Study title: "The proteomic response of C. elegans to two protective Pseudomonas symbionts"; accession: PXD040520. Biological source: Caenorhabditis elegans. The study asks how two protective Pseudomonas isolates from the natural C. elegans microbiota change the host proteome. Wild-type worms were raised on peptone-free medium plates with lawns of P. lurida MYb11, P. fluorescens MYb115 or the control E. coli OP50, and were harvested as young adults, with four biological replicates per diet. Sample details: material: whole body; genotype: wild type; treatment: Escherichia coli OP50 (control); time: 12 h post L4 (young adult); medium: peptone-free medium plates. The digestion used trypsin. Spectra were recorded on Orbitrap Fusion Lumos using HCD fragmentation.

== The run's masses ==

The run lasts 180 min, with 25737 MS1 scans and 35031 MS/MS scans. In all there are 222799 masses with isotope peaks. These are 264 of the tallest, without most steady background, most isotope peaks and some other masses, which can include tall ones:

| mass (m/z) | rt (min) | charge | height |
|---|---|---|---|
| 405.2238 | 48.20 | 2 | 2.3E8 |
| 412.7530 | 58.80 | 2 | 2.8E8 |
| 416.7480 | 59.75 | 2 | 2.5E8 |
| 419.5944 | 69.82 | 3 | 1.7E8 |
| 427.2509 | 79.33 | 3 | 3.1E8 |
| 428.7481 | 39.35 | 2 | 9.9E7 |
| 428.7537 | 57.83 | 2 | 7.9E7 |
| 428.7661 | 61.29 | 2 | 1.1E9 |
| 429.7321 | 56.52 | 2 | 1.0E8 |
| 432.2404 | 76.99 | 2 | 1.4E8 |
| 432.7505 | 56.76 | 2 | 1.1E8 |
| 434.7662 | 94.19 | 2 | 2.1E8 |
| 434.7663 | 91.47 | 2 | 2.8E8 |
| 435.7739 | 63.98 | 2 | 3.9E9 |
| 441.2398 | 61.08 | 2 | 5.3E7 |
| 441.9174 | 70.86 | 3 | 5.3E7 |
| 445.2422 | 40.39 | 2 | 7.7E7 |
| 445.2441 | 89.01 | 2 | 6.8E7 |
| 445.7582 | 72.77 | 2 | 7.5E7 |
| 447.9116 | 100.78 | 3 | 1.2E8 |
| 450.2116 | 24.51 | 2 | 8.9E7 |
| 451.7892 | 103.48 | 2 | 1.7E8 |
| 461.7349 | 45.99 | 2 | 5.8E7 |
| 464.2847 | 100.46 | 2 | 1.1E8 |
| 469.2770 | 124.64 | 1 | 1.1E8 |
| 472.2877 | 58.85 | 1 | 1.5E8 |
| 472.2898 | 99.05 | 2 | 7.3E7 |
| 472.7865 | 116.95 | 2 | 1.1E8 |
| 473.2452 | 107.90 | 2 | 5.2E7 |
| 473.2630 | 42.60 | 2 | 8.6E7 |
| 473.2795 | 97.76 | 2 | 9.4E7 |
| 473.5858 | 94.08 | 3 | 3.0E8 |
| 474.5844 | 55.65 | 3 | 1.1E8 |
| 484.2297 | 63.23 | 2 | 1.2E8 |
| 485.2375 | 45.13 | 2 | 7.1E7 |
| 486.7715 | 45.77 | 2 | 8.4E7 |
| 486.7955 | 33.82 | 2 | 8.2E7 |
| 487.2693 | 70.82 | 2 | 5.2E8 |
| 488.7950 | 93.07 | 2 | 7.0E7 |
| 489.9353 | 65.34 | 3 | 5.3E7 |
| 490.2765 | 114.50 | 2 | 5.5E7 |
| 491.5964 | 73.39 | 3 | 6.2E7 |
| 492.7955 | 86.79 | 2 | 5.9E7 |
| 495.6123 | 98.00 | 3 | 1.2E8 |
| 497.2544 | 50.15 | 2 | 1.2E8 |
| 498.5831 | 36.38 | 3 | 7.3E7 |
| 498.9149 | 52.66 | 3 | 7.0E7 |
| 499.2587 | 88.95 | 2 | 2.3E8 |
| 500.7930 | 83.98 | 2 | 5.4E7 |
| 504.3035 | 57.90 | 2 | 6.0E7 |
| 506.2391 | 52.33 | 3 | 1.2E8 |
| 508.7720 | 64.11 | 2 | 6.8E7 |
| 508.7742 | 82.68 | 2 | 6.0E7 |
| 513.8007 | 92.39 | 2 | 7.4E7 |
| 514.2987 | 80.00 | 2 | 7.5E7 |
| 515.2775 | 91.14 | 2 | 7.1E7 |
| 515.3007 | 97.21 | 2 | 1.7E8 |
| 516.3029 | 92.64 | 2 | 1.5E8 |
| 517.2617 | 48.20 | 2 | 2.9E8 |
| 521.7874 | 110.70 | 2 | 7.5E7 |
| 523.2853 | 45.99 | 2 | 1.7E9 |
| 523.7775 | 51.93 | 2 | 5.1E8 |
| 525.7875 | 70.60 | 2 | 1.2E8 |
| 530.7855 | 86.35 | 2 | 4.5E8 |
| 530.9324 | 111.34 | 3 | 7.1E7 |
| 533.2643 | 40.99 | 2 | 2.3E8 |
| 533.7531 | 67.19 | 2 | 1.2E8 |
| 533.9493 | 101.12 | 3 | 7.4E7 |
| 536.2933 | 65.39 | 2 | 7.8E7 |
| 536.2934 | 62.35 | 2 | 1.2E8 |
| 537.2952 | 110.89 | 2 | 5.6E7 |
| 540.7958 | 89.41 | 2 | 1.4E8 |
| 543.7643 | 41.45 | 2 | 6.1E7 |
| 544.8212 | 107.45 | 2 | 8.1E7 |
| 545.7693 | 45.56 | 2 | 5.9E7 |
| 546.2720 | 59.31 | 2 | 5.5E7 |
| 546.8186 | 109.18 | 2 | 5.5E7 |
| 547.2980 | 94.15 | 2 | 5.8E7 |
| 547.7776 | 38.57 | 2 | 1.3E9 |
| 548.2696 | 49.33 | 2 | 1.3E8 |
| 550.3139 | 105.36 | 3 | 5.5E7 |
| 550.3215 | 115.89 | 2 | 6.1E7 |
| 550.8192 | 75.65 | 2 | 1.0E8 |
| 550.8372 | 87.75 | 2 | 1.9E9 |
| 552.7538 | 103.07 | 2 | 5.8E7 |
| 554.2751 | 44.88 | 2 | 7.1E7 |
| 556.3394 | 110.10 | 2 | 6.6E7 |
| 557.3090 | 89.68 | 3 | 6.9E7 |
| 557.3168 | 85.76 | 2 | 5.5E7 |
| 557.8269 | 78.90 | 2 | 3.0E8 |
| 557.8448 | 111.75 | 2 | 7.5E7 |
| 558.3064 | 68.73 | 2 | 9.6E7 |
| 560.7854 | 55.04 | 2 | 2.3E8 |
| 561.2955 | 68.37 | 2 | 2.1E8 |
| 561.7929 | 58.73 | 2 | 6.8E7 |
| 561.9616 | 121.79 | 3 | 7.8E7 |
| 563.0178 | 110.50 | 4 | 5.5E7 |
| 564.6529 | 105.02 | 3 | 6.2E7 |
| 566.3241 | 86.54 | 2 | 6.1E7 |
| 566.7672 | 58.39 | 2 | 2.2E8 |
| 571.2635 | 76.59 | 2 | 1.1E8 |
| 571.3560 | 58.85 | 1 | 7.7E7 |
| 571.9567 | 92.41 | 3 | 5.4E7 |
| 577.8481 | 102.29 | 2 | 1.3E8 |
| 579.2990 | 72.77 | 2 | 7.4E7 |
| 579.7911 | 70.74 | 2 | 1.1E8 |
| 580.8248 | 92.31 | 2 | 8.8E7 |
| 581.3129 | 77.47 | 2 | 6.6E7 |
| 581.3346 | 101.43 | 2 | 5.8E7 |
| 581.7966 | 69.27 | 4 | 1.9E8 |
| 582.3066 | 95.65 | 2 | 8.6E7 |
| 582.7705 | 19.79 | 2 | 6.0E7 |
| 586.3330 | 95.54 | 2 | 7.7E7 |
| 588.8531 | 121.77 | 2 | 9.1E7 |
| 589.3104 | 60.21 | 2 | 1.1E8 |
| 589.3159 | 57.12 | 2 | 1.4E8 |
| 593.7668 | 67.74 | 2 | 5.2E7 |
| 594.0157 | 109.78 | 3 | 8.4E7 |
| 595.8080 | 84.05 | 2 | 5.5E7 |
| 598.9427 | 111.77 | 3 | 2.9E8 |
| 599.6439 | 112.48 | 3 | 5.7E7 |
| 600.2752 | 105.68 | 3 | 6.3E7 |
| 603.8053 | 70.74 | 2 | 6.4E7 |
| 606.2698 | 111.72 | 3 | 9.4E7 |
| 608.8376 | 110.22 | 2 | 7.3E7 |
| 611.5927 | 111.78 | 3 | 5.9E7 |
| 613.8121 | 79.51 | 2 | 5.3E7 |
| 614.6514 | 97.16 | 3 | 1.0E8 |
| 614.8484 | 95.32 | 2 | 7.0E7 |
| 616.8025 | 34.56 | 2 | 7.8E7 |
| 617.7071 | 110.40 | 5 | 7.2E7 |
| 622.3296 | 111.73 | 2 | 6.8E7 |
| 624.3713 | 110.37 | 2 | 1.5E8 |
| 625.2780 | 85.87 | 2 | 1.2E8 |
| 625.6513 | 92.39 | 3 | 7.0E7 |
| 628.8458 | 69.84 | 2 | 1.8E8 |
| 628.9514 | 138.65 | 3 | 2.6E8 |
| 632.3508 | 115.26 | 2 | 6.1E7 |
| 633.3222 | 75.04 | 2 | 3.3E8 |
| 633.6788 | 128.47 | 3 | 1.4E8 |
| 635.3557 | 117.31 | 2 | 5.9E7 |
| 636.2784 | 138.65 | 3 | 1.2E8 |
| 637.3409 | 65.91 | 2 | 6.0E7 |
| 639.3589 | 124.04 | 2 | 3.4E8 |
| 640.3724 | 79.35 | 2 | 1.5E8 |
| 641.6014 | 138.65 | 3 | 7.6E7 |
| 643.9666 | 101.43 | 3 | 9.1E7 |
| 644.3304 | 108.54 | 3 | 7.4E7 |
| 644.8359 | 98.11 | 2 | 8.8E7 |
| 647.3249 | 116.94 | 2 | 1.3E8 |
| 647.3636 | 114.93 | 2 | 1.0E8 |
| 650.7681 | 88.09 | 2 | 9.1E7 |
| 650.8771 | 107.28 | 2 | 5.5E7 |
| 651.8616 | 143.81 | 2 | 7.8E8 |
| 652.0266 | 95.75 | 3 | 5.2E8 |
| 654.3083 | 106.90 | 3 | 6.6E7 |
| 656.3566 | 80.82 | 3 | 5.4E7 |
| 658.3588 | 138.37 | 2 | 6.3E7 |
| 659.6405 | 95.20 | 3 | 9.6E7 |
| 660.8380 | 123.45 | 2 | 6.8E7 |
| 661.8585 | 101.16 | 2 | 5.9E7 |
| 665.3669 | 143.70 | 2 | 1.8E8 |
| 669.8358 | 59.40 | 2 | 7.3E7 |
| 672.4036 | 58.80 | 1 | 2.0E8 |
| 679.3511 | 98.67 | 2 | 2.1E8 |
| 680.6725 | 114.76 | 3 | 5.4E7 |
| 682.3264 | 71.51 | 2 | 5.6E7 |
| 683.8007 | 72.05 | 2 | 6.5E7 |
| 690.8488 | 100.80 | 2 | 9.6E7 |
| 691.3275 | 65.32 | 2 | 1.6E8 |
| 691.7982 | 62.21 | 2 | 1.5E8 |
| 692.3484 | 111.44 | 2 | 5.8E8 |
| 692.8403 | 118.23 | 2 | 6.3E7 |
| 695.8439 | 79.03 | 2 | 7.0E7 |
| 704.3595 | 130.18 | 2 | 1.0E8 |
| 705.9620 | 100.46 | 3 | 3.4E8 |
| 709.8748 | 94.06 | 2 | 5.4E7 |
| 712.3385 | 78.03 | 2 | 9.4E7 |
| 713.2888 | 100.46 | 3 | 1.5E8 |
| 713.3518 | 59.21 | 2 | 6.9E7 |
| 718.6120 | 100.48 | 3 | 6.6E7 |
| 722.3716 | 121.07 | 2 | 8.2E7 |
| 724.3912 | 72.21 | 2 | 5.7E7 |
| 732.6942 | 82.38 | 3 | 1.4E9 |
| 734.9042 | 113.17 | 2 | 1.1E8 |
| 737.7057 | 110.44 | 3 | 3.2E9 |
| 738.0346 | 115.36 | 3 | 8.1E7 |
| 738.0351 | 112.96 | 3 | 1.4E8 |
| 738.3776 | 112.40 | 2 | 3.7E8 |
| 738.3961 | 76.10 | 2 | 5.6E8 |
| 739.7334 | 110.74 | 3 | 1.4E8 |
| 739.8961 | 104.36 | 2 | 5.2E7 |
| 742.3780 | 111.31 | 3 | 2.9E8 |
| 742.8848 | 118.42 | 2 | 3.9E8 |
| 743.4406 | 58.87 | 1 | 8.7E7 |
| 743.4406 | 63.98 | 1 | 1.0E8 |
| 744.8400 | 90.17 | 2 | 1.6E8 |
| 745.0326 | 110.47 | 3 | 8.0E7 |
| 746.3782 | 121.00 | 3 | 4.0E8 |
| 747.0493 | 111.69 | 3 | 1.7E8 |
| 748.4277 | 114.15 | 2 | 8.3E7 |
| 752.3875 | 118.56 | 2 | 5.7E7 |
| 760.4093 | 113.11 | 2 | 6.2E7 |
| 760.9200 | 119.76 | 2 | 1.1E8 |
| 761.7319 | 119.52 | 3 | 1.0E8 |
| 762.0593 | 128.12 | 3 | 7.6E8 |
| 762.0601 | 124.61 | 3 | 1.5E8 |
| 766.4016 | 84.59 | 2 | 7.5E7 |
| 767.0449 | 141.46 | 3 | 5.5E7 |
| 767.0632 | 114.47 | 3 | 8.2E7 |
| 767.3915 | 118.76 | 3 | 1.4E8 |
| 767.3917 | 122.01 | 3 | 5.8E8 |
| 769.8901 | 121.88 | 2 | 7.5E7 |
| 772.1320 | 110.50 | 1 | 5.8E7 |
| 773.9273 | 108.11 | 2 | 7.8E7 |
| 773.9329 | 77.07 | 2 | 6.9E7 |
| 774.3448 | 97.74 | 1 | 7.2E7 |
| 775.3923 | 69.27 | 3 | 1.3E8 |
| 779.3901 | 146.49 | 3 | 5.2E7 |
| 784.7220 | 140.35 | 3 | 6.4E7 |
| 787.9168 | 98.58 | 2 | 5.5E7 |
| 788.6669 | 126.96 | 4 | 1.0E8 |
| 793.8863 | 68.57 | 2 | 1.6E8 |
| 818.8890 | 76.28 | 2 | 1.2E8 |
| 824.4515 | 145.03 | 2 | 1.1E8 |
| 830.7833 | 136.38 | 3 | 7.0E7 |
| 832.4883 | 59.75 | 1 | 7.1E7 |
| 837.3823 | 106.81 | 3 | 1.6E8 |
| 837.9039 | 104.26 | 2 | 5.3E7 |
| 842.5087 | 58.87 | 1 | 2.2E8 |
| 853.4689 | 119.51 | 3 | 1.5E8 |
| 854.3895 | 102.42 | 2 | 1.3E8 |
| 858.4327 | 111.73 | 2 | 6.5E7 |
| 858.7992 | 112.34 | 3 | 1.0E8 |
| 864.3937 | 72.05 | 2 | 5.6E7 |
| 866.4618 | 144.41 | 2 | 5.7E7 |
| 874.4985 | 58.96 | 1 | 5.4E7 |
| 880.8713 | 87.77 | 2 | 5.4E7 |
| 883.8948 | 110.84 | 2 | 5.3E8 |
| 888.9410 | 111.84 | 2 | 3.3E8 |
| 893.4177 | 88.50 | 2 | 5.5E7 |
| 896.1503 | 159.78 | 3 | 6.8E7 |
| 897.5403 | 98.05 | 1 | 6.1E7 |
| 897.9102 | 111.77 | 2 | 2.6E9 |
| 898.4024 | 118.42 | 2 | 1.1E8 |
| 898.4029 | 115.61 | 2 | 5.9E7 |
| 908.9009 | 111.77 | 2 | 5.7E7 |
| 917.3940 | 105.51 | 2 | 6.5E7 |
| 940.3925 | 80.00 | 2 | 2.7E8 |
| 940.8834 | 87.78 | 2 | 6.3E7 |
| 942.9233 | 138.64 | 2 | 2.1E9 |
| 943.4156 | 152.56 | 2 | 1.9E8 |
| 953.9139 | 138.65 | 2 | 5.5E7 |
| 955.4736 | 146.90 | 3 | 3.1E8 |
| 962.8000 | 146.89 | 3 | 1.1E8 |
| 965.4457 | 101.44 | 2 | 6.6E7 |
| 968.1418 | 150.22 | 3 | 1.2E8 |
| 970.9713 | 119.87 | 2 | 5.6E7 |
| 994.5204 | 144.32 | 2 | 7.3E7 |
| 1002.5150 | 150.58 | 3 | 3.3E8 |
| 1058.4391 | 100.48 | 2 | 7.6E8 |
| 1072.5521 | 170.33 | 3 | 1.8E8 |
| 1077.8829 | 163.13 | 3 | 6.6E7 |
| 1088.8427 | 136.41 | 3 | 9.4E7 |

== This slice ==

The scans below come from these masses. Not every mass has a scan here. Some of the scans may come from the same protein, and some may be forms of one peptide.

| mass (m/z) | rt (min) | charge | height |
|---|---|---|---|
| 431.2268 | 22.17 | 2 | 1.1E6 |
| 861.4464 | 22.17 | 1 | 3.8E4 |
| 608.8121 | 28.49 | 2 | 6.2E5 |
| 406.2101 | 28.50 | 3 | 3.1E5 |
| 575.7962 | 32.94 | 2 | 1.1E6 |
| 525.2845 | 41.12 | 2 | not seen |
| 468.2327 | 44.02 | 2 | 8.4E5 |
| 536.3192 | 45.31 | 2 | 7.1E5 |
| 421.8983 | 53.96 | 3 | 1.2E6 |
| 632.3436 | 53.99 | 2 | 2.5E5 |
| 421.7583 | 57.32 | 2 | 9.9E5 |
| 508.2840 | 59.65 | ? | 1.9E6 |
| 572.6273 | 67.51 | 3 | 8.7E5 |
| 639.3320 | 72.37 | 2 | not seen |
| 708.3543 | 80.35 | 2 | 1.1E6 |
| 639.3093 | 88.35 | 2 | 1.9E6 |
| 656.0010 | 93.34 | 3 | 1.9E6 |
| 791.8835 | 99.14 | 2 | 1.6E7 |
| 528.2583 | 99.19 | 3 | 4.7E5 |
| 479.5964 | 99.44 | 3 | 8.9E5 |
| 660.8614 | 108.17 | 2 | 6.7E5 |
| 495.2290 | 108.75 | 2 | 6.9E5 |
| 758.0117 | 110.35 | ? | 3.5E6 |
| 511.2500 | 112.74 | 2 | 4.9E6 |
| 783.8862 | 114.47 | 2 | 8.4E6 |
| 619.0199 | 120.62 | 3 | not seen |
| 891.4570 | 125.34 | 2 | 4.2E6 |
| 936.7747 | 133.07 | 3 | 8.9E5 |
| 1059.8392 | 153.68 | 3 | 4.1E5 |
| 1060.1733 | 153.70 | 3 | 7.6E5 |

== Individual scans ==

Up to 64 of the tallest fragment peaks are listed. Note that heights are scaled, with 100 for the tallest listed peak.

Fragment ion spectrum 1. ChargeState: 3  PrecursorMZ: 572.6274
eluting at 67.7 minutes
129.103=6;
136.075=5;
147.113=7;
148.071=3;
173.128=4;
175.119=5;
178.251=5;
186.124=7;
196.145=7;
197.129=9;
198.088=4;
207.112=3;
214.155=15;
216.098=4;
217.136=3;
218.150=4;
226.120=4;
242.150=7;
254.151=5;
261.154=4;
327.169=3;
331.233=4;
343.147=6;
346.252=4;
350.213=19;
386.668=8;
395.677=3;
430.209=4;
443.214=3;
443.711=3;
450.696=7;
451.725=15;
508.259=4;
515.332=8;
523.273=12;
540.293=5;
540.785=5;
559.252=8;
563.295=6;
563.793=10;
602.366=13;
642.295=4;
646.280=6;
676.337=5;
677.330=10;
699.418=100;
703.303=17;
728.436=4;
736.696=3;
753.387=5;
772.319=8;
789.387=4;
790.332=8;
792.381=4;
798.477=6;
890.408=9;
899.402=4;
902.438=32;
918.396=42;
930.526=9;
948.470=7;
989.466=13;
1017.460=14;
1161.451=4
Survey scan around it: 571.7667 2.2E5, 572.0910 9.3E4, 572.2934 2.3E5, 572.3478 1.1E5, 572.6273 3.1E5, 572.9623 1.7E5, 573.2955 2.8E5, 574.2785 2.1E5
Candidates, best first: {"RGTDESGSQVPSILNR": "very strong"}
Marked peaks: {"y1": 175.12, "y4": 515.33, "y5": 602.37, "y6": 699.42, "y6(2+)": 350.21, "y7": 798.48, "b4": 430.21, "b5": 559.25, "b6": 646.28, "b7": 703.30, "b8": 790.33, "b8(2+)": 395.68, "b9": 918.40, "b10": 1017.46, "b7-H2O(2+)": 343.15, "b8-H2O": 772.32, "b8-H2O(2+)": 386.67, "b9-H2O(2+)": 450.70, "a10": 989.47, "internal-VP": 197.13, "internal-SQ-H2O": 198.09, "internal-SQ": 216.10}

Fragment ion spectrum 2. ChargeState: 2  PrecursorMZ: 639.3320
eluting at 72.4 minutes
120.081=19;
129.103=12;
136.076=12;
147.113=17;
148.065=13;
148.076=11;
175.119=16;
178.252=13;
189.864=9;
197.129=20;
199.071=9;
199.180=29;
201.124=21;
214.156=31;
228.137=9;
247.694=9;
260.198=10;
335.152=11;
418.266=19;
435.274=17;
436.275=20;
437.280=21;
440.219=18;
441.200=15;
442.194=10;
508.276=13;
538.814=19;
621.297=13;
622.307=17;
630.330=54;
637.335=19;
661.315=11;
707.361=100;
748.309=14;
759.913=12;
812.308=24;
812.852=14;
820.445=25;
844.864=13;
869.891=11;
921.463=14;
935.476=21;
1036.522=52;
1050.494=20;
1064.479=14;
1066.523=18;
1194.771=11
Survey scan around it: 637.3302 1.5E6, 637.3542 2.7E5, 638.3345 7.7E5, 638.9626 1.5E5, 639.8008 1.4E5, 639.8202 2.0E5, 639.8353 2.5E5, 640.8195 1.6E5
Candidates, best first: {"QLTDISSDGTIK": "very strong"}
Marked peaks: {"y1": 147.11, "y2": 260.20, "y4": 418.27, "y7": 707.36, "y8": 820.45, "y9": 935.48, "y10": 1036.52, "y1-H2O": 129.10, "b4-H2O": 440.22, "b4-NH3": 441.20, "a2": 214.16, "p-H2O(2+)": 630.33, "internal-IS": 201.12}

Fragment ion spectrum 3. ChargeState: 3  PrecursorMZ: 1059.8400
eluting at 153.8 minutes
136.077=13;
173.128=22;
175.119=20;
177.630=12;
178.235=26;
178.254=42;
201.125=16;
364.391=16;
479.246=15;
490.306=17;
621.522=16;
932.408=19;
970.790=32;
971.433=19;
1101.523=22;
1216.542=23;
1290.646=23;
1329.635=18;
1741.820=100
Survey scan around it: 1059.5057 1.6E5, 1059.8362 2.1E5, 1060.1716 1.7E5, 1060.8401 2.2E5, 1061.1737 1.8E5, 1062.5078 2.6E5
Candidates, best first: {"SINTFGSSWQNTIPESVIDYYLDDEKR": "weak"}
Marked peaks: {"y1": 175.12, "y8": 1101.52, "y9": 1216.54, "y10": 1329.64, "y14": 1741.82, "b2": 201.13, "a2": 173.13, "immonium Y": 136.08}

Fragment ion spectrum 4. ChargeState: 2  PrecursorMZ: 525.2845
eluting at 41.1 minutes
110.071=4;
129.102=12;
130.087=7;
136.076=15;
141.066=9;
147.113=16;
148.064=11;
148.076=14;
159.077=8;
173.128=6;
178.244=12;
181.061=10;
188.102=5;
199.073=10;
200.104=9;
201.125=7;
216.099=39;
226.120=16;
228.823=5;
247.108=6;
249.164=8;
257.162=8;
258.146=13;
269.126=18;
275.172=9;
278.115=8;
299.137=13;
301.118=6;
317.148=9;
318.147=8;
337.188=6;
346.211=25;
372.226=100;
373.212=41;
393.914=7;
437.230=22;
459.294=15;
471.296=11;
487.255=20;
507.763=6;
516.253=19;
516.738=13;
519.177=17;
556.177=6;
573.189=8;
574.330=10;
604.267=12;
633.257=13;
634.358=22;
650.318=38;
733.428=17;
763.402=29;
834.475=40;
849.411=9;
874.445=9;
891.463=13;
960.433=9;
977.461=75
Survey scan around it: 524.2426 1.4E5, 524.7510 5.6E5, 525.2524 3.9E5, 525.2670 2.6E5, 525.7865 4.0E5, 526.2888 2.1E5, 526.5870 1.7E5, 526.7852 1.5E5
Candidates, best first: {"SQTVYVPQK": "very strong"}
Marked peaks: {"y1": 147.11, "y2": 275.17, "y3": 372.23, "y4": 471.30, "y5": 634.36, "y6": 733.43, "y7": 834.48, "b2": 216.10, "b3": 317.15, "y1-H2O": 129.10, "y1-NH3": 130.09, "y2-H2O": 257.16, "y2-NH3": 258.15, "b2-NH3": 199.07, "b3-H2O": 299.14, "a2": 188.10, "immonium Y": 136.08}
Likely also present: GTQIYNPEK/2 at m/z 525.27, with b2 159.08, y3 373.21, y4 487.26, y5 650.32, y6 763.40, y7 891.46

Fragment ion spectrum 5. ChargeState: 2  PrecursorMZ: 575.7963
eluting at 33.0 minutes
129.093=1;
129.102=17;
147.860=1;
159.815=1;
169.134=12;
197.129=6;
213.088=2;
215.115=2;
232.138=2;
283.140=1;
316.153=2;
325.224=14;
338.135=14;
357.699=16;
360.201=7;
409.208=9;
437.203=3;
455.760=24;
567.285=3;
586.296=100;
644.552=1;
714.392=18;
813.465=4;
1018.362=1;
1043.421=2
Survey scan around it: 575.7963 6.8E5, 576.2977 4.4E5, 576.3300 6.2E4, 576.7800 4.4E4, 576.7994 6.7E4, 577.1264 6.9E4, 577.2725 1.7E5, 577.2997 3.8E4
Candidates, best first: {"(-17.03)-QEPVKPEQGR": "very strong"}
Marked peaks: {"y2": 232.14, "y3": 360.20, "y5": 586.30, "y6": 714.39, "y6(2+)": 357.70, "y7": 813.47, "y8(2+)": 455.76, "b3": 338.14, "b4": 437.20, "y2-NH3": 215.12, "a2": 213.09, "a4": 409.21, "p-NH3(2+)": 567.29, "internal-PV-CO": 169.13, "internal-PV": 197.13, "internal-PVK": 325.22}

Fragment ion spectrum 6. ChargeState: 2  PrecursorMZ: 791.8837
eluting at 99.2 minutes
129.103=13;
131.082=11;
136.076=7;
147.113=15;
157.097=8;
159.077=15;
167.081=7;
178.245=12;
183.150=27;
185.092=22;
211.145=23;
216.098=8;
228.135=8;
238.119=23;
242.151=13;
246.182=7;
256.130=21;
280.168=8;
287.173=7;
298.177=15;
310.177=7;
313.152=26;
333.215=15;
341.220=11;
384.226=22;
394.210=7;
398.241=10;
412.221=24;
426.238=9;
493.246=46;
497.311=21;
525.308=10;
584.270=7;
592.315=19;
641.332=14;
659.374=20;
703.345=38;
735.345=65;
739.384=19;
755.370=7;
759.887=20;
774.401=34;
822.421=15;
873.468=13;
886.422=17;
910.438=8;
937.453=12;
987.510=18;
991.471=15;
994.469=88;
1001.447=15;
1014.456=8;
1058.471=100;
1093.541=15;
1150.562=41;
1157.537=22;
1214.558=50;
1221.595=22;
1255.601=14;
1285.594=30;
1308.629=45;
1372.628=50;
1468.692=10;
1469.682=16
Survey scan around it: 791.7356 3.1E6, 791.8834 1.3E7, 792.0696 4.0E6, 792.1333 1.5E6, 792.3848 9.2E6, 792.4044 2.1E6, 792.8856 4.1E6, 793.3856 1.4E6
Candidates, best first: {"LPSAGVGDM(+15.99)FVC(+57.02)SVK": "very strong"}
Marked peaks: {"y1": 147.11, "y2": 246.18, "y3": 333.22, "y4": 493.25, "y5": 592.32, "y6": 739.38, "y7": 886.42, "y8": 1001.45, "y9": 1058.47, "y10": 1157.54, "y11": 1214.56, "y12": 1285.59, "y13": 1372.63, "y14": 1469.68, "y14(2+)": 735.35, "b2": 211.15, "b3": 298.18, "b5": 426.24, "b6": 525.31, "y1-H2O": 129.10, "y7-CH4SO": 822.42, "y8-CH4SO": 937.45, "y9-CH4SO": 994.47, "y10-CH4SO": 1093.54, "y11-CH4SO": 1150.56, "y12-CH4SO": 1221.60, "y13-CH4SO": 1308.63, "y14-CH4SO(2+)": 703.35, "b3-H2O": 280.17, "a2": 183.15, "a5": 398.24, "a6": 497.31, "p-CH4SO(2+)": 759.89, "internal-SA-CO": 131.08, "internal-GV": 157.10, "internal-SA": 159.08, "internal-PS-H2O": 167.08, "internal-PS": 185.09, "internal-SAG": 216.10, "internal-AGV": 228.14, "internal-PSA-H2O": 238.12, "internal-PSA": 256.13, "internal-PSAG": 313.15, "internal-PSAGV": 412.22}

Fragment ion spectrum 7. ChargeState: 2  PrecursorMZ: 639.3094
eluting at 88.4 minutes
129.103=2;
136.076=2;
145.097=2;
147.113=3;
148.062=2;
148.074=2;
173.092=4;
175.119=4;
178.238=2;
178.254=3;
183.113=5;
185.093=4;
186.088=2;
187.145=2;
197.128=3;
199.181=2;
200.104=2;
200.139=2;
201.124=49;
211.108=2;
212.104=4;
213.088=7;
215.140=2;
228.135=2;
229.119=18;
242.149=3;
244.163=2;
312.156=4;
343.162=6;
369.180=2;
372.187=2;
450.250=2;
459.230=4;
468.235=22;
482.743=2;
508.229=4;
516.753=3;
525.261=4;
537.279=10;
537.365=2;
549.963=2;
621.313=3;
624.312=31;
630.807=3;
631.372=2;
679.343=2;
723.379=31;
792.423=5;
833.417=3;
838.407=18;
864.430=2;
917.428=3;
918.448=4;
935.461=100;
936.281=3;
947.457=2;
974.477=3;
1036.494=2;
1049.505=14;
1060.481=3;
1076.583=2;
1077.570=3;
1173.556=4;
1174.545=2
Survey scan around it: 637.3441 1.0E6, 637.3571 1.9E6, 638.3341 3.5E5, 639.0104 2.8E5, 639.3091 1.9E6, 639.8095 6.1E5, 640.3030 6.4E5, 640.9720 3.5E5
Candidates, best first: {"DLNPDVSSFQR": "very strong"}
Marked peaks: {"y1": 175.12, "y3": 450.25, "y4": 537.28, "y5": 624.31, "y6": 723.38, "y7": 838.41, "y8": 935.46, "y8(2+)": 468.24, "y9": 1049.51, "y9(2+)": 525.26, "b2": 229.12, "b3": 343.16, "y8-H2O(2+)": 459.23, "b2-H2O": 211.11, "a2": 201.12, "internal-PD-CO": 185.09, "internal-LN-CO": 200.14, "internal-NP": 212.10, "internal-PD": 213.09, "internal-LN": 228.14, "internal-PDV": 312.16}

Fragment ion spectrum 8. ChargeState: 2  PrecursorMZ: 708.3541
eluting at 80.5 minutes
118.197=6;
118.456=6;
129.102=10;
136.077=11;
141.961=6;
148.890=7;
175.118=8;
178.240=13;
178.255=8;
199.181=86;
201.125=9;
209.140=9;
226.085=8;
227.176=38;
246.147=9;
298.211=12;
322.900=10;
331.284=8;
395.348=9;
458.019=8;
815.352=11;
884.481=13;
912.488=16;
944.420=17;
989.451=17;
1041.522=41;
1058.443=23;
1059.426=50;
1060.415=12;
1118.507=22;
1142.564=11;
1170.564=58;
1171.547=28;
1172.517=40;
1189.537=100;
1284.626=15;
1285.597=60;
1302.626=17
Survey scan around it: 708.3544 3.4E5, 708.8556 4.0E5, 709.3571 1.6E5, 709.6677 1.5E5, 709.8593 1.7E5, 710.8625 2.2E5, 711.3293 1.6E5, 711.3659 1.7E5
Candidates, best first: {"ILAEEREAEENL": "very strong"}
Marked peaks: {"y2": 246.15, "y8": 989.45, "y9": 1118.51, "y10": 1189.54, "y11": 1302.63, "b2": 227.18, "b3": 298.21, "b8": 912.49, "b9": 1041.52, "b10": 1170.56, "b11": 1284.63, "y10-NH3": 1172.52, "y11-NH3": 1285.60, "a2": 199.18, "a8": 884.48}

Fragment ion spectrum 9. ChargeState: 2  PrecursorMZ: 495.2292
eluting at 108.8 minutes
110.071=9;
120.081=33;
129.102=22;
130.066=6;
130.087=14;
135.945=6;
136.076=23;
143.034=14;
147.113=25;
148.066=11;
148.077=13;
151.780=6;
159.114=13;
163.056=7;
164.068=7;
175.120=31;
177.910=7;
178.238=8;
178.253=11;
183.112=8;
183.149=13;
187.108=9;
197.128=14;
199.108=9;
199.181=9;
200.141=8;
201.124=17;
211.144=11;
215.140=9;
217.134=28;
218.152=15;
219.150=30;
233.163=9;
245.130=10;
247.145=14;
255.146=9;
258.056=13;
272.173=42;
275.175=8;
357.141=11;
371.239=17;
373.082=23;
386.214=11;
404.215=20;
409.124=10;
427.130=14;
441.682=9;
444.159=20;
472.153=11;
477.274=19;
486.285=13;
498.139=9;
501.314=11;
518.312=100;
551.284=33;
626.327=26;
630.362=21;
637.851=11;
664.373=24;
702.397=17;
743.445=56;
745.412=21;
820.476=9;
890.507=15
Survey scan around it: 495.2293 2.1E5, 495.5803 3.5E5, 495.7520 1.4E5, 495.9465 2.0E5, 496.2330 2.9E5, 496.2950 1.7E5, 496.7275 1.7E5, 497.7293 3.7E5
Candidates, best first: {"C(+39.99)NDVFVPR": "moderate"}
Marked peaks: {"y1": 175.12, "y2": 272.17, "y3": 371.24, "y4": 518.31, "b2": 258.06, "b3": 373.08, "b4": 472.15, "y2-NH3": 255.15, "a4": 444.16, "immonium F": 120.08}

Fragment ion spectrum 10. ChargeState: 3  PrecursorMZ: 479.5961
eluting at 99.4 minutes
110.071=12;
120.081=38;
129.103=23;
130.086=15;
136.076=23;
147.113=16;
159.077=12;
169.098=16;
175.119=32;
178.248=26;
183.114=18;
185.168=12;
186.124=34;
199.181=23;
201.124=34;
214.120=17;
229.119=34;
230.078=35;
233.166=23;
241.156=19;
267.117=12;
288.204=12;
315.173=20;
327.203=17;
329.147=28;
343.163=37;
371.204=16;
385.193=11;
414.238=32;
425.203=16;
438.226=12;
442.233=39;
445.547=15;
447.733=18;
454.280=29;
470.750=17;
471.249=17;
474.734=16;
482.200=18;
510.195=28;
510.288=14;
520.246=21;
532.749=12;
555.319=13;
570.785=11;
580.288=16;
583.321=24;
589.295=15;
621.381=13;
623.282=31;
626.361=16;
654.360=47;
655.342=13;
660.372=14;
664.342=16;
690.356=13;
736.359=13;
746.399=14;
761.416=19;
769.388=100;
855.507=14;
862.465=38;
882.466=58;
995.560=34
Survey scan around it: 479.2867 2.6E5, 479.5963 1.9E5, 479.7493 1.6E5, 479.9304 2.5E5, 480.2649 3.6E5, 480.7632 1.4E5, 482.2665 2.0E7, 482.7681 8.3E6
Candidates, best first: {"LDNVLIDAEGHIK": "very strong"}
Marked peaks: {"y1": 147.11, "y4": 454.28, "y5": 583.32, "y6": 654.36, "y7": 769.39, "y7(2+)": 385.19, "y8": 882.47, "y9": 995.56, "b2": 229.12, "b3": 343.16, "b4": 442.23, "b5": 555.32, "b11(2+)": 589.30, "y1-H2O": 129.10, "y1-NH3": 130.09, "b4-NH3": 425.20, "b11-H2O(2+)": 580.29, "a2": 201.12, "a4": 414.24, "internal-NVL": 327.20, "internal-DNV": 329.15, "immonium H": 110.07}

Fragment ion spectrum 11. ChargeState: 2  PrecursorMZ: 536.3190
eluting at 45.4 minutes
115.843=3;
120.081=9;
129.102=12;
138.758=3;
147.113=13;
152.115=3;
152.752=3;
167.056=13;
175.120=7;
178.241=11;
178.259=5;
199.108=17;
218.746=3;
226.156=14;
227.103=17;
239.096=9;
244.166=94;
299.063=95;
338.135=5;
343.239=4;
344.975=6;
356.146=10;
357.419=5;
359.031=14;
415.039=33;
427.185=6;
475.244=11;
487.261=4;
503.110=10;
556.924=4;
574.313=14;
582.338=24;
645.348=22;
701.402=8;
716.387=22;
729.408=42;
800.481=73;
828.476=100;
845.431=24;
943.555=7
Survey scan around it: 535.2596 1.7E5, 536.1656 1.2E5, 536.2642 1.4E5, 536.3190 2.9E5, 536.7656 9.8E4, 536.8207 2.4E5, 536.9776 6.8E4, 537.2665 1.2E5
Candidates, best first: {"RPVTQFVPK": "strong"}
Marked peaks: {"y1": 147.11, "y2": 244.17, "y3": 343.24, "b5": 582.34, "b6": 729.41, "b7": 828.48, "y1-H2O": 129.10, "y2-H2O": 226.16, "y6-H2O": 701.40, "a7": 800.48, "immonium F": 120.08}

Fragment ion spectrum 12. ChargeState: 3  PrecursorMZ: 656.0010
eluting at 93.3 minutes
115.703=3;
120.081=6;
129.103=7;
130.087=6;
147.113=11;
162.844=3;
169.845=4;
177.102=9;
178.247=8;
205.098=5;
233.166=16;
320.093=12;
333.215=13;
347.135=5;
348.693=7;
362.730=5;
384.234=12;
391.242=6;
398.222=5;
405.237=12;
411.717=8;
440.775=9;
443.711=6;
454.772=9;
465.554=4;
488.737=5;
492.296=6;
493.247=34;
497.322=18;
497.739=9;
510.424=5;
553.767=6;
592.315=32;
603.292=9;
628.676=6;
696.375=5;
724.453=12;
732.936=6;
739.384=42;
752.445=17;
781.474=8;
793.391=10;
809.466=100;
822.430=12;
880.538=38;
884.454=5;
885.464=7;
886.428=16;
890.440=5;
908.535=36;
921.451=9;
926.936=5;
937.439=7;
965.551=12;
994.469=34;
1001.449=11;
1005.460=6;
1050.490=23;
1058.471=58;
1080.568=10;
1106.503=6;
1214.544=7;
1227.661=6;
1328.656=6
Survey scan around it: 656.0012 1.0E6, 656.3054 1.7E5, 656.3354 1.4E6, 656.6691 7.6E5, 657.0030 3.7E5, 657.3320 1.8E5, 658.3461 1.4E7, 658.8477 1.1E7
Relative to scan 6, this peptide measures about 383.23 Da heavier. The peaks in common include scan 6's y1, y3, y4, y5, y6, y7, y8 and y9. Shifted by that mass: scan 6's b5 to 809.47 (b8 here), b6 to 908.54 (b9 here).
Candidates, best first: {"LNRLPSAGVGDM(+15.99)FVC(+57.02)SVK": "very strong"}
Marked peaks: {"y1": 147.11, "y3": 333.22, "y4": 493.25, "y5": 592.32, "y6": 739.38, "y7": 886.43, "y7(2+)": 443.71, "y8": 1001.45, "y9": 1058.47, "b3": 384.23, "b4": 497.32, "b7": 752.45, "b8": 809.47, "b8(2+)": 405.24, "b9": 908.54, "b9(2+)": 454.77, "b10": 965.55, "y1-H2O": 129.10, "y1-NH3": 130.09, "y7-CH4SO(2+)": 411.72, "y9-CH4SO": 994.47, "a7": 724.45, "a8": 781.47, "a9": 880.54, "internal-GDM(+15.99)": 320.09, "immonium F": 120.08}

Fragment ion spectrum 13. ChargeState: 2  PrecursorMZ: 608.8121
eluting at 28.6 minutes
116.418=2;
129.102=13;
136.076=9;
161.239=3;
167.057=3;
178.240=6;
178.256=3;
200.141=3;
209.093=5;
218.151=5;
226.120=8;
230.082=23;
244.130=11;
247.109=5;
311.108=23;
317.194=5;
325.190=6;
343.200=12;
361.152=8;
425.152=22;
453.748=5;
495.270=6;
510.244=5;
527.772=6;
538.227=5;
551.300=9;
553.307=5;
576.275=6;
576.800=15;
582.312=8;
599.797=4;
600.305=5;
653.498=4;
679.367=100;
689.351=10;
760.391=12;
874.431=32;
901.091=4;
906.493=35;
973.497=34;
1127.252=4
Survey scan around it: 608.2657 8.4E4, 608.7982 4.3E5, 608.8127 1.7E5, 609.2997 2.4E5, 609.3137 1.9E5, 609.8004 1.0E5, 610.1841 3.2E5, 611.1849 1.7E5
Candidates, best first: {"DKVNALNDEAK": "very strong"}
Marked peaks: {"y2": 218.15, "y6": 689.35, "y7": 760.39, "y8": 874.43, "y9": 973.50, "y10(2+)": 551.30, "b2": 244.13, "b3": 343.20, "y1-H2O": 129.10, "y2-H2O": 200.14, "b2-H2O": 226.12, "b3-H2O": 325.19, "p-NH3(2+)": 600.31}
Likely also present: YM(+15.99)NLPQHAAR/2 at m/z 608.80, with b2 311.11, y3 317.19, b3 425.15, y5 582.31, y6 679.37, y8 906.49

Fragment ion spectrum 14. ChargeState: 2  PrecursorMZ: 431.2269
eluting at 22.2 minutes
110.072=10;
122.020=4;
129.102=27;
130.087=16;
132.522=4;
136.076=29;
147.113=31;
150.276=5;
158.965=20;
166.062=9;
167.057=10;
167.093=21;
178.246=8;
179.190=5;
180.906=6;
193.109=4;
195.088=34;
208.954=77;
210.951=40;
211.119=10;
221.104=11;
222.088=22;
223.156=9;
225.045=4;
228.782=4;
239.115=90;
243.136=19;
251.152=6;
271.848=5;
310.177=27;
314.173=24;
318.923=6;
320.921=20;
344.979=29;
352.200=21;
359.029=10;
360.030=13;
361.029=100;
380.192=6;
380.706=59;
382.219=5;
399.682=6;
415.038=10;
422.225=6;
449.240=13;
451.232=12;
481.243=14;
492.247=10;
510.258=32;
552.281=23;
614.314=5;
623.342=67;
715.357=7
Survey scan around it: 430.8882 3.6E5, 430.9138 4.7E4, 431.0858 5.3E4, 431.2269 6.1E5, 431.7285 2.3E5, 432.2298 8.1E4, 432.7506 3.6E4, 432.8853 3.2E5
Candidates, best first: {"THIEAYK": "very strong"}
Marked peaks: {"y1": 147.11, "y2": 310.18, "y4": 510.26, "y5": 623.34, "y6(2+)": 380.71, "b2": 239.12, "b3": 352.20, "b4": 481.24, "b5": 552.28, "y1-H2O": 129.10, "y1-NH3": 130.09, "y4-H2O": 492.25, "b2-H2O": 221.10, "a2": 211.12, "p-H2O(2+)": 422.23, "internal-HI-CO": 223.16, "internal-IE": 243.14, "internal-HI": 251.15, "internal-IEA": 314.17, "internal-HIE": 380.19, "internal-HIEA": 451.23, "immonium H": 110.07, "immonium Y": 136.08}

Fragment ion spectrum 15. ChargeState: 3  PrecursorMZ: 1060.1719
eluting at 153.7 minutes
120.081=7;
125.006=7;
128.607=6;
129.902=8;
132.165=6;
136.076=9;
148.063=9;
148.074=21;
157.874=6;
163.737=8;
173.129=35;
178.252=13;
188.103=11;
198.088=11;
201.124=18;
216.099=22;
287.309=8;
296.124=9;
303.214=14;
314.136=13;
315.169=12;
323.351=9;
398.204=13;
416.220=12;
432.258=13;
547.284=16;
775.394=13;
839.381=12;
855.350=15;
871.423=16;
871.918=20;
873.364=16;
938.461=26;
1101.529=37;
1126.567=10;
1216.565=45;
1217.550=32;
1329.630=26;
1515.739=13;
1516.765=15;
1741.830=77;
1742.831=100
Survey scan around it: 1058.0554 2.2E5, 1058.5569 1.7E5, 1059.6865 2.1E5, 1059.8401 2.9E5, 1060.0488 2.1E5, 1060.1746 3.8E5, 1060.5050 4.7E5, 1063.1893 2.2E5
Candidates, best first: {"SINTFGSSWQNTIPESVIDYYLDDEKR via the M+1 peak": "very strong"}
Marked peaks: {"y2": 303.21, "y3": 432.26, "y4": 547.28, "y6": 775.39, "y7": 938.46, "y8": 1101.53, "y9": 1216.57, "y10": 1329.63, "y12": 1515.74, "y14": 1741.83, "y14(2+)": 871.42, "b2": 201.12, "b3": 315.17, "b4": 416.22, "b4-H2O": 398.20, "a2": 173.13, "internal-NT-CO": 188.10, "internal-NT-H2O": 198.09, "internal-NT": 216.10, "internal-PES-H2O": 296.12, "internal-PES": 314.14, "immonium F": 120.08, "immonium Y": 136.08, "y14(2+)+i": 871.92, "y14+i": 1742.83}

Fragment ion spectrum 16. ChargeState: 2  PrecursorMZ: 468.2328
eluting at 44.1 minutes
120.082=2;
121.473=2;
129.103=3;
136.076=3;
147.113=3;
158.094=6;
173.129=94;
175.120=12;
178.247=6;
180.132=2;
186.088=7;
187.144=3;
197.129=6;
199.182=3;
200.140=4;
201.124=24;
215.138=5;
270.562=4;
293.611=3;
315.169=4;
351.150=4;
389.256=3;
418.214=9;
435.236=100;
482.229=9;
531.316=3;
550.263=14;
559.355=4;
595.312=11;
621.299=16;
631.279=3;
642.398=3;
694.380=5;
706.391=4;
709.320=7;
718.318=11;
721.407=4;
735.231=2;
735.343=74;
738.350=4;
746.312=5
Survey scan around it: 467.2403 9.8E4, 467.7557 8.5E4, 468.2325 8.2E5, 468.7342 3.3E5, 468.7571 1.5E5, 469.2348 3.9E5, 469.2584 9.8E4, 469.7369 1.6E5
Candidates, best first: {"SLNADPYR": "very strong"}
Marked peaks: {"y1": 175.12, "y3": 435.24, "y4": 550.26, "y5": 621.30, "y6": 735.34, "b2": 201.12, "b3": 315.17, "y1-NH3": 158.09, "y3-NH3": 418.21, "y6-NH3": 718.32, "a2": 173.13, "internal-NA": 186.09, "immonium Y": 136.08}

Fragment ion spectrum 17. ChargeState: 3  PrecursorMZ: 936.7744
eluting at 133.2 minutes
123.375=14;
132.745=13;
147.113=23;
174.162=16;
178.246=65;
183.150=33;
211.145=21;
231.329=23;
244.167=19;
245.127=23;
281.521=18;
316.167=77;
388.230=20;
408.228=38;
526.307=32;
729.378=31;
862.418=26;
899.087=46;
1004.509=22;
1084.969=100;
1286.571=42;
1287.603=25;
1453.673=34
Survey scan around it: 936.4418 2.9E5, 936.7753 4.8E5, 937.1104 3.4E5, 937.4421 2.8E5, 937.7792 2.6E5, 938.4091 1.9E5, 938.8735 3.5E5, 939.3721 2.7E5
Candidates, best first: {"LPPFAIPC(+57.02)TLDESEDDKDNIEFGGK via the M+1 peak": "strong"}
Marked peaks: {"y1": 147.11, "y4": 408.23, "y13": 1453.67, "y19(2+)": 1084.97, "b2": 211.15, "b5": 526.31, "a2": 183.15, "internal-PFA": 316.17}

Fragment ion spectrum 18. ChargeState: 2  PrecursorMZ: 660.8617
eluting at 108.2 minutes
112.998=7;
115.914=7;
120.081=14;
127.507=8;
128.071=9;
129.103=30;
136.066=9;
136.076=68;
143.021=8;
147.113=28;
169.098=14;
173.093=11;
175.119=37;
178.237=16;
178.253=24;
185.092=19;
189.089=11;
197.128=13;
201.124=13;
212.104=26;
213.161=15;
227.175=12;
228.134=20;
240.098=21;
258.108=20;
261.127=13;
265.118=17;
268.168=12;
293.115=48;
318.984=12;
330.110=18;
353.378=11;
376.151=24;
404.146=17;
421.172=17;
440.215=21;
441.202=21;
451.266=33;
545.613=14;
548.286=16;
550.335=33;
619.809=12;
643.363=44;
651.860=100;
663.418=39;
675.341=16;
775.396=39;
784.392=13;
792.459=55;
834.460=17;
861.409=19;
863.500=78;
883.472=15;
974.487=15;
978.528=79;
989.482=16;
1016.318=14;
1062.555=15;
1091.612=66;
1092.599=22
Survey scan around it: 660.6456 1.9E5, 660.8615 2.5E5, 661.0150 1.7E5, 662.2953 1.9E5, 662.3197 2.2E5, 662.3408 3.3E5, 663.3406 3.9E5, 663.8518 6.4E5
Candidates, best first: {"QTLDAEIVIYR": "very strong"}
Marked peaks: {"y1": 175.12, "y3": 451.27, "y4": 550.34, "y5": 663.42, "y6": 792.46, "y7": 863.50, "y8": 978.53, "y9": 1091.61, "b2-H2O": 212.10, "b4-H2O": 440.22, "b4-NH3": 441.20, "p-H2O(2+)": 651.86, "internal-IV": 213.16, "immonium Y": 136.08}

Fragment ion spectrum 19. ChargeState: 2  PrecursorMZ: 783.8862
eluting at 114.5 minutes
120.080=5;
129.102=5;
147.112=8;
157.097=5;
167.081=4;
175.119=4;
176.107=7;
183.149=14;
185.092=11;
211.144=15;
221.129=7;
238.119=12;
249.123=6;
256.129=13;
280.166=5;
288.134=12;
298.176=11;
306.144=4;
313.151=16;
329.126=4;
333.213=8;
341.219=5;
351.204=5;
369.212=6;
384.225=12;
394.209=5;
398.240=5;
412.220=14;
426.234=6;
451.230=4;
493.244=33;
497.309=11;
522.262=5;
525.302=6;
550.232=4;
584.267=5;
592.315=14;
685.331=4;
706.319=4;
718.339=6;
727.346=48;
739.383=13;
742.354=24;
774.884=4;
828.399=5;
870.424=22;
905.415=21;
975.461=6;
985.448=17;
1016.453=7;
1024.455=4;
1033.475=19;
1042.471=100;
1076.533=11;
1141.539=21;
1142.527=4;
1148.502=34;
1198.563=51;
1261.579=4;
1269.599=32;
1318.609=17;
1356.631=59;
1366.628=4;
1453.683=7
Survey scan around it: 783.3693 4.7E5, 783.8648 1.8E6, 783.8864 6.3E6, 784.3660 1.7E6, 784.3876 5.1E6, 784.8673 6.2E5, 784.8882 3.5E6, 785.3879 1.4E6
Against scan 6, the neutral mass is about 15.99 Da lighter. Shared peaks include that scan's b3, b5, b6, y1, y3, y4, y5 and y6. Shifted by that mass: that scan's y7 to 870.42, y8 to 985.45, y9 to 1042.47, y10 to 1141.54, y11 to 1198.56.
Candidates, best first: {"LPSAGVGDMFVC(+57.02)SVK": "very strong"}
Marked peaks: {"y1": 147.11, "y3": 333.21, "y4": 493.24, "y5": 592.32, "y6": 739.38, "y7": 870.42, "y8": 985.45, "y9": 1042.47, "y10": 1141.54, "y11": 1198.56, "y12": 1269.60, "y13": 1356.63, "y14": 1453.68, "y14(2+)": 727.35, "b2": 211.14, "b3": 298.18, "b4": 369.21, "b5": 426.23, "b6": 525.30, "b9": 828.40, "b10": 975.46, "y1-H2O": 129.10, "y9-H2O": 1024.46, "y14-H2O(2+)": 718.34, "b3-H2O": 280.17, "b4-H2O": 351.20, "a2": 183.15, "a4": 341.22, "a5": 398.24, "a6": 497.31, "p-H2O(2+)": 774.88, "internal-GV": 157.10, "internal-PS-H2O": 167.08, "internal-PS": 185.09, "internal-PSA-H2O": 238.12, "internal-PSA": 256.13, "internal-PSAG": 313.15, "internal-PSAGV": 412.22, "immonium F": 120.08}
Likely also present: FTGIDQYGYAFER/2 at m/z 783.87, with y1 175.12, b2 249.12, b3 306.14, y3 451.23, y5 685.33, y6 742.35, y7 905.42, y8 1033.48, y9 1148.50, y10 1261.58, y11 1318.61

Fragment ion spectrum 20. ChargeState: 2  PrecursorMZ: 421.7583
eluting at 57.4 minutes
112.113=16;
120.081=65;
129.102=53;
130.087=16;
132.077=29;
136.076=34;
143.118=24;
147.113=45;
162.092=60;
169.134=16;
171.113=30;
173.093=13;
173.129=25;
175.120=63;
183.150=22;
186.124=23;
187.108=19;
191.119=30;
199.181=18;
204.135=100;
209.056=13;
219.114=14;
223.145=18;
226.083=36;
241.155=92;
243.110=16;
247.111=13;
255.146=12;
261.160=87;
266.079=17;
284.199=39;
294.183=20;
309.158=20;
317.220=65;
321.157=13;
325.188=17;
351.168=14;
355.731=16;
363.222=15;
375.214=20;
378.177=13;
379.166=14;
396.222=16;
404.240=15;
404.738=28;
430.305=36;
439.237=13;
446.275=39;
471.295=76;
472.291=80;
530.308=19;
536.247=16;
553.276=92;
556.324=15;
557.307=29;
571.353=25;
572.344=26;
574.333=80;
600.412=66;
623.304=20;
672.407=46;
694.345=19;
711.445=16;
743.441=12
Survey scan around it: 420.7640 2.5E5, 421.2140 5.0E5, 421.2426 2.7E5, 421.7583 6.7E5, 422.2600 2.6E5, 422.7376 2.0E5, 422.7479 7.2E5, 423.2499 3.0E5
Candidates, best first: {"NQGLLIGK": "very strong"}
Marked peaks: {"y1": 147.11, "y2": 204.14, "y3": 317.22, "y4": 430.31, "y6": 600.41, "b2": 243.11, "y1-H2O": 129.10, "y1-NH3": 130.09, "y2-H2O": 186.12, "y2-NH3": 187.11, "y7-NH3": 711.45, "b2-NH3": 226.08, "internal-GLL": 284.20}

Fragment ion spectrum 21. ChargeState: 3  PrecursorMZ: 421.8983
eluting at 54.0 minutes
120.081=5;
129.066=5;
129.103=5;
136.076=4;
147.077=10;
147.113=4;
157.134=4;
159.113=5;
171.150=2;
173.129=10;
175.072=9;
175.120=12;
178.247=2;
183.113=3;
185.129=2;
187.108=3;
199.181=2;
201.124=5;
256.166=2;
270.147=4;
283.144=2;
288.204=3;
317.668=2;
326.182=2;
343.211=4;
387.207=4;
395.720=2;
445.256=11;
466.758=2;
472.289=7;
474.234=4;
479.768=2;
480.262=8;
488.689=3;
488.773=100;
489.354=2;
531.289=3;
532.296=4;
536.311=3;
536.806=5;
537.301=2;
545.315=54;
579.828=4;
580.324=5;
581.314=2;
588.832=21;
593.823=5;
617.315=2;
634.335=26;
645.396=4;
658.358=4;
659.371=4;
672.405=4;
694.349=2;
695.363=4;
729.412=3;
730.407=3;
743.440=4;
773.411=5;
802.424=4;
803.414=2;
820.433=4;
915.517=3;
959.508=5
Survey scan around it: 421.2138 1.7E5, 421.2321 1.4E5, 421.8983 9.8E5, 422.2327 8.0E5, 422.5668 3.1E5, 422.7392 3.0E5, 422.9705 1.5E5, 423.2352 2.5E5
Candidates, best first: {"SSISVRPTFNR": "very strong"}
Marked peaks: {"y1": 175.12, "y5": 634.34, "y5(2+)": 317.67, "y6(2+)": 395.72, "y7(2+)": 445.26, "y8(2+)": 488.77, "y8(3+)": 326.18, "y9(2+)": 545.32, "y10(2+)": 588.83, "b2": 175.07, "y6-NH3": 773.41, "y6-NH3(2+)": 387.21, "y8-NH3": 959.51, "y8-H2O(2+)": 479.77, "y8-NH3(2+)": 480.26, "y9-H2O(2+)": 536.31, "y9-NH3(2+)": 536.81, "y10-H2O(2+)": 579.83, "y10-NH3(2+)": 580.32, "b3-H2O": 270.15, "a2": 147.08, "internal-SV-CO": 159.11, "internal-SI-CO": 173.13, "internal-SI-H2O": 183.11, "internal-SV": 187.11, "internal-SI": 201.12, "internal-SVR": 343.21, "immonium F": 120.08}

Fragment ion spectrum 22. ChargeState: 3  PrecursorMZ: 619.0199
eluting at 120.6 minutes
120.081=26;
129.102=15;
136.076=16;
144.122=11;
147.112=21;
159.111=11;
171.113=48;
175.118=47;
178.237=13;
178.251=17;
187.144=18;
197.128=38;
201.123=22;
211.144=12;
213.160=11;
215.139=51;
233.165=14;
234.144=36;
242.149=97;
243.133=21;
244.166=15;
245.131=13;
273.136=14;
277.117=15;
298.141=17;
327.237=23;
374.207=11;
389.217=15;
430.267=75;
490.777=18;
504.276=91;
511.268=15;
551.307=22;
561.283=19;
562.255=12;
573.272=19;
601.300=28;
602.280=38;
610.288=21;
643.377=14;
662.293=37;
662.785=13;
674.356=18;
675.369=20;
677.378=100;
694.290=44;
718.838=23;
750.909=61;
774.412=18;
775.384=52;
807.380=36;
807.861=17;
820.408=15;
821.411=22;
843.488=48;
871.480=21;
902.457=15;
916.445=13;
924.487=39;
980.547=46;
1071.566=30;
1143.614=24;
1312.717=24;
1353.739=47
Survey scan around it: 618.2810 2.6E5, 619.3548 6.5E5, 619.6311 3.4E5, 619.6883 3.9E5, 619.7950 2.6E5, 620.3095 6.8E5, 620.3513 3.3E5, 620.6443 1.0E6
Candidates, best first: {"IGAIFPLYHSINVPVSK": "very strong"}
Marked peaks: {"y1": 147.11, "y2": 234.14, "y4": 430.27, "y6": 643.38, "y8": 843.49, "y9": 980.55, "y9(2+)": 490.78, "y10": 1143.61, "y12": 1353.74, "y12(2+)": 677.38, "y13(2+)": 750.91, "y16(2+)": 871.48, "b2": 171.11, "b3": 242.15, "y1-H2O": 129.10, "internal-PLY": 374.21, "internal-GAIF": 389.22, "internal-PLYH": 511.27, "immonium F": 120.08, "immonium Y": 136.08}

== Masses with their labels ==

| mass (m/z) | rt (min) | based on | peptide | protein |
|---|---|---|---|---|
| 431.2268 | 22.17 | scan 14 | THIEAYK | far-1 |
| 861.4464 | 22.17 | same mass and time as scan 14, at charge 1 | THIEAYK | far-1 |
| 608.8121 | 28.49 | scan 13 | DKVNALNDEAK | far-1 |
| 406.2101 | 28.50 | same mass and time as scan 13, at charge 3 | DKVNALNDEAK | far-1 |
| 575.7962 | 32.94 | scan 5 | (-17.03)-QEPVKPEQGR | rho-1 |
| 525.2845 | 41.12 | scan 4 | SQTVYVPQK | mrp-5 |
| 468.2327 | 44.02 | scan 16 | SLNADPYR | Alanine--glyoxylate aminotransferase 2, mitochondrial (O02158) |
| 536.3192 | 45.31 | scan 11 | RPVTQFVPK | kin-10 |
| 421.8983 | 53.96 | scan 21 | SSISVRPTFNR | ifa-4 |
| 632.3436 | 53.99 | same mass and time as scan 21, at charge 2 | SSISVRPTFNR | ifa-4 |
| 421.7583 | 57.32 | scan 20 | NQGLLIGK | Alanine--glyoxylate aminotransferase 2, mitochondrial (O02158) |
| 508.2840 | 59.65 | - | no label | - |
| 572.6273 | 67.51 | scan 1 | RGTDESGSQVPSILNR | unc-32 |
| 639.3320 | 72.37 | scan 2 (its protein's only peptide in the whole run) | QLTDISSDGTIK | EIF3k (Q9U367) (rests on one peptide) |
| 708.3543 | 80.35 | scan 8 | ILAEEREAEENL | unc-32 |
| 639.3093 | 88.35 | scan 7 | DLNPDVSSFQR | unc-32 |
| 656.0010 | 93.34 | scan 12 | LNRLPSAGVGDM(+15.99)FVC(+57.02)SVK | rpl-23 |
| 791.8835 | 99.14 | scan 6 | LPSAGVGDM(+15.99)FVC(+57.02)SVK | rpl-23 |
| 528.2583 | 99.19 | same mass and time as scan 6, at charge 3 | LPSAGVGDM(+15.99)FVC(+57.02)SVK | rpl-23 |
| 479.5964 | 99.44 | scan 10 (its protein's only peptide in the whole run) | LDNVLIDAEGHIK | pkc-3 (rests on one peptide) |
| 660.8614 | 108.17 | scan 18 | QTLDAEIVIYR | ifa-4 |
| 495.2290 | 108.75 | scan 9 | C(+39.99)NDVFVPR (uncertain) | kin-10, if the peptide is right |
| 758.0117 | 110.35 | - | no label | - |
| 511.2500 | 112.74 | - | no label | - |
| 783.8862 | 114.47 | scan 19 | LPSAGVGDMFVC(+57.02)SVK | rpl-23 |
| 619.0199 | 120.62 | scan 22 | IGAIFPLYHSINVPVSK | ckb-2 |
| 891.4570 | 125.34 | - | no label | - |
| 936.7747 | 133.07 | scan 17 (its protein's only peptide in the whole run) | LPPFAIPC(+57.02)TLDESEDDKDNIEFGGK via the M+1 peak | rsd-6 (rests on one peptide) |
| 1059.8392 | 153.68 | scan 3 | SINTFGSSWQNTIPESVIDYYLDDEKR (uncertain) | unc-32, if the peptide is right |
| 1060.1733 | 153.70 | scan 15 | SINTFGSSWQNTIPESVIDYYLDDEKR via the M+1 peak | unc-32 |

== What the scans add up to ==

- Scans 1, 7, 8 and 15: 4 peptides of V-type proton ATPase 116 kDa subunit a 1 (unc-32, P30628). These scans cover residues 51-61, 375-390, 507-533 and 894-905 of its 905 residues. Scan 3 may belong here too.
- Scans 6, 12 and 19: 2 peptides of Large ribosomal subunit protein uL14 (rpl-23, P48158). These scans cover residues 49-66 of its 140 residues.
- Scans 13 and 14: 2 peptides of Fatty-acid and retinol-binding protein 1 (far-1, P34382). These scans cover residues 97-107 and 141-147 of its 182 residues.
- Scans 16 and 20: 2 peptides of Alanine--glyoxylate aminotransferase 2, mitochondrial (CELE_T09B4.8, O02158). These scans cover residues 163-170 and 401-408 of its 444 residues.
- Scans 18 and 21: 2 peptides of Intermediate filament protein ifa-4 (ifa-4, P90900). These scans cover residues 8-18 and 403-413 of its 575 residues.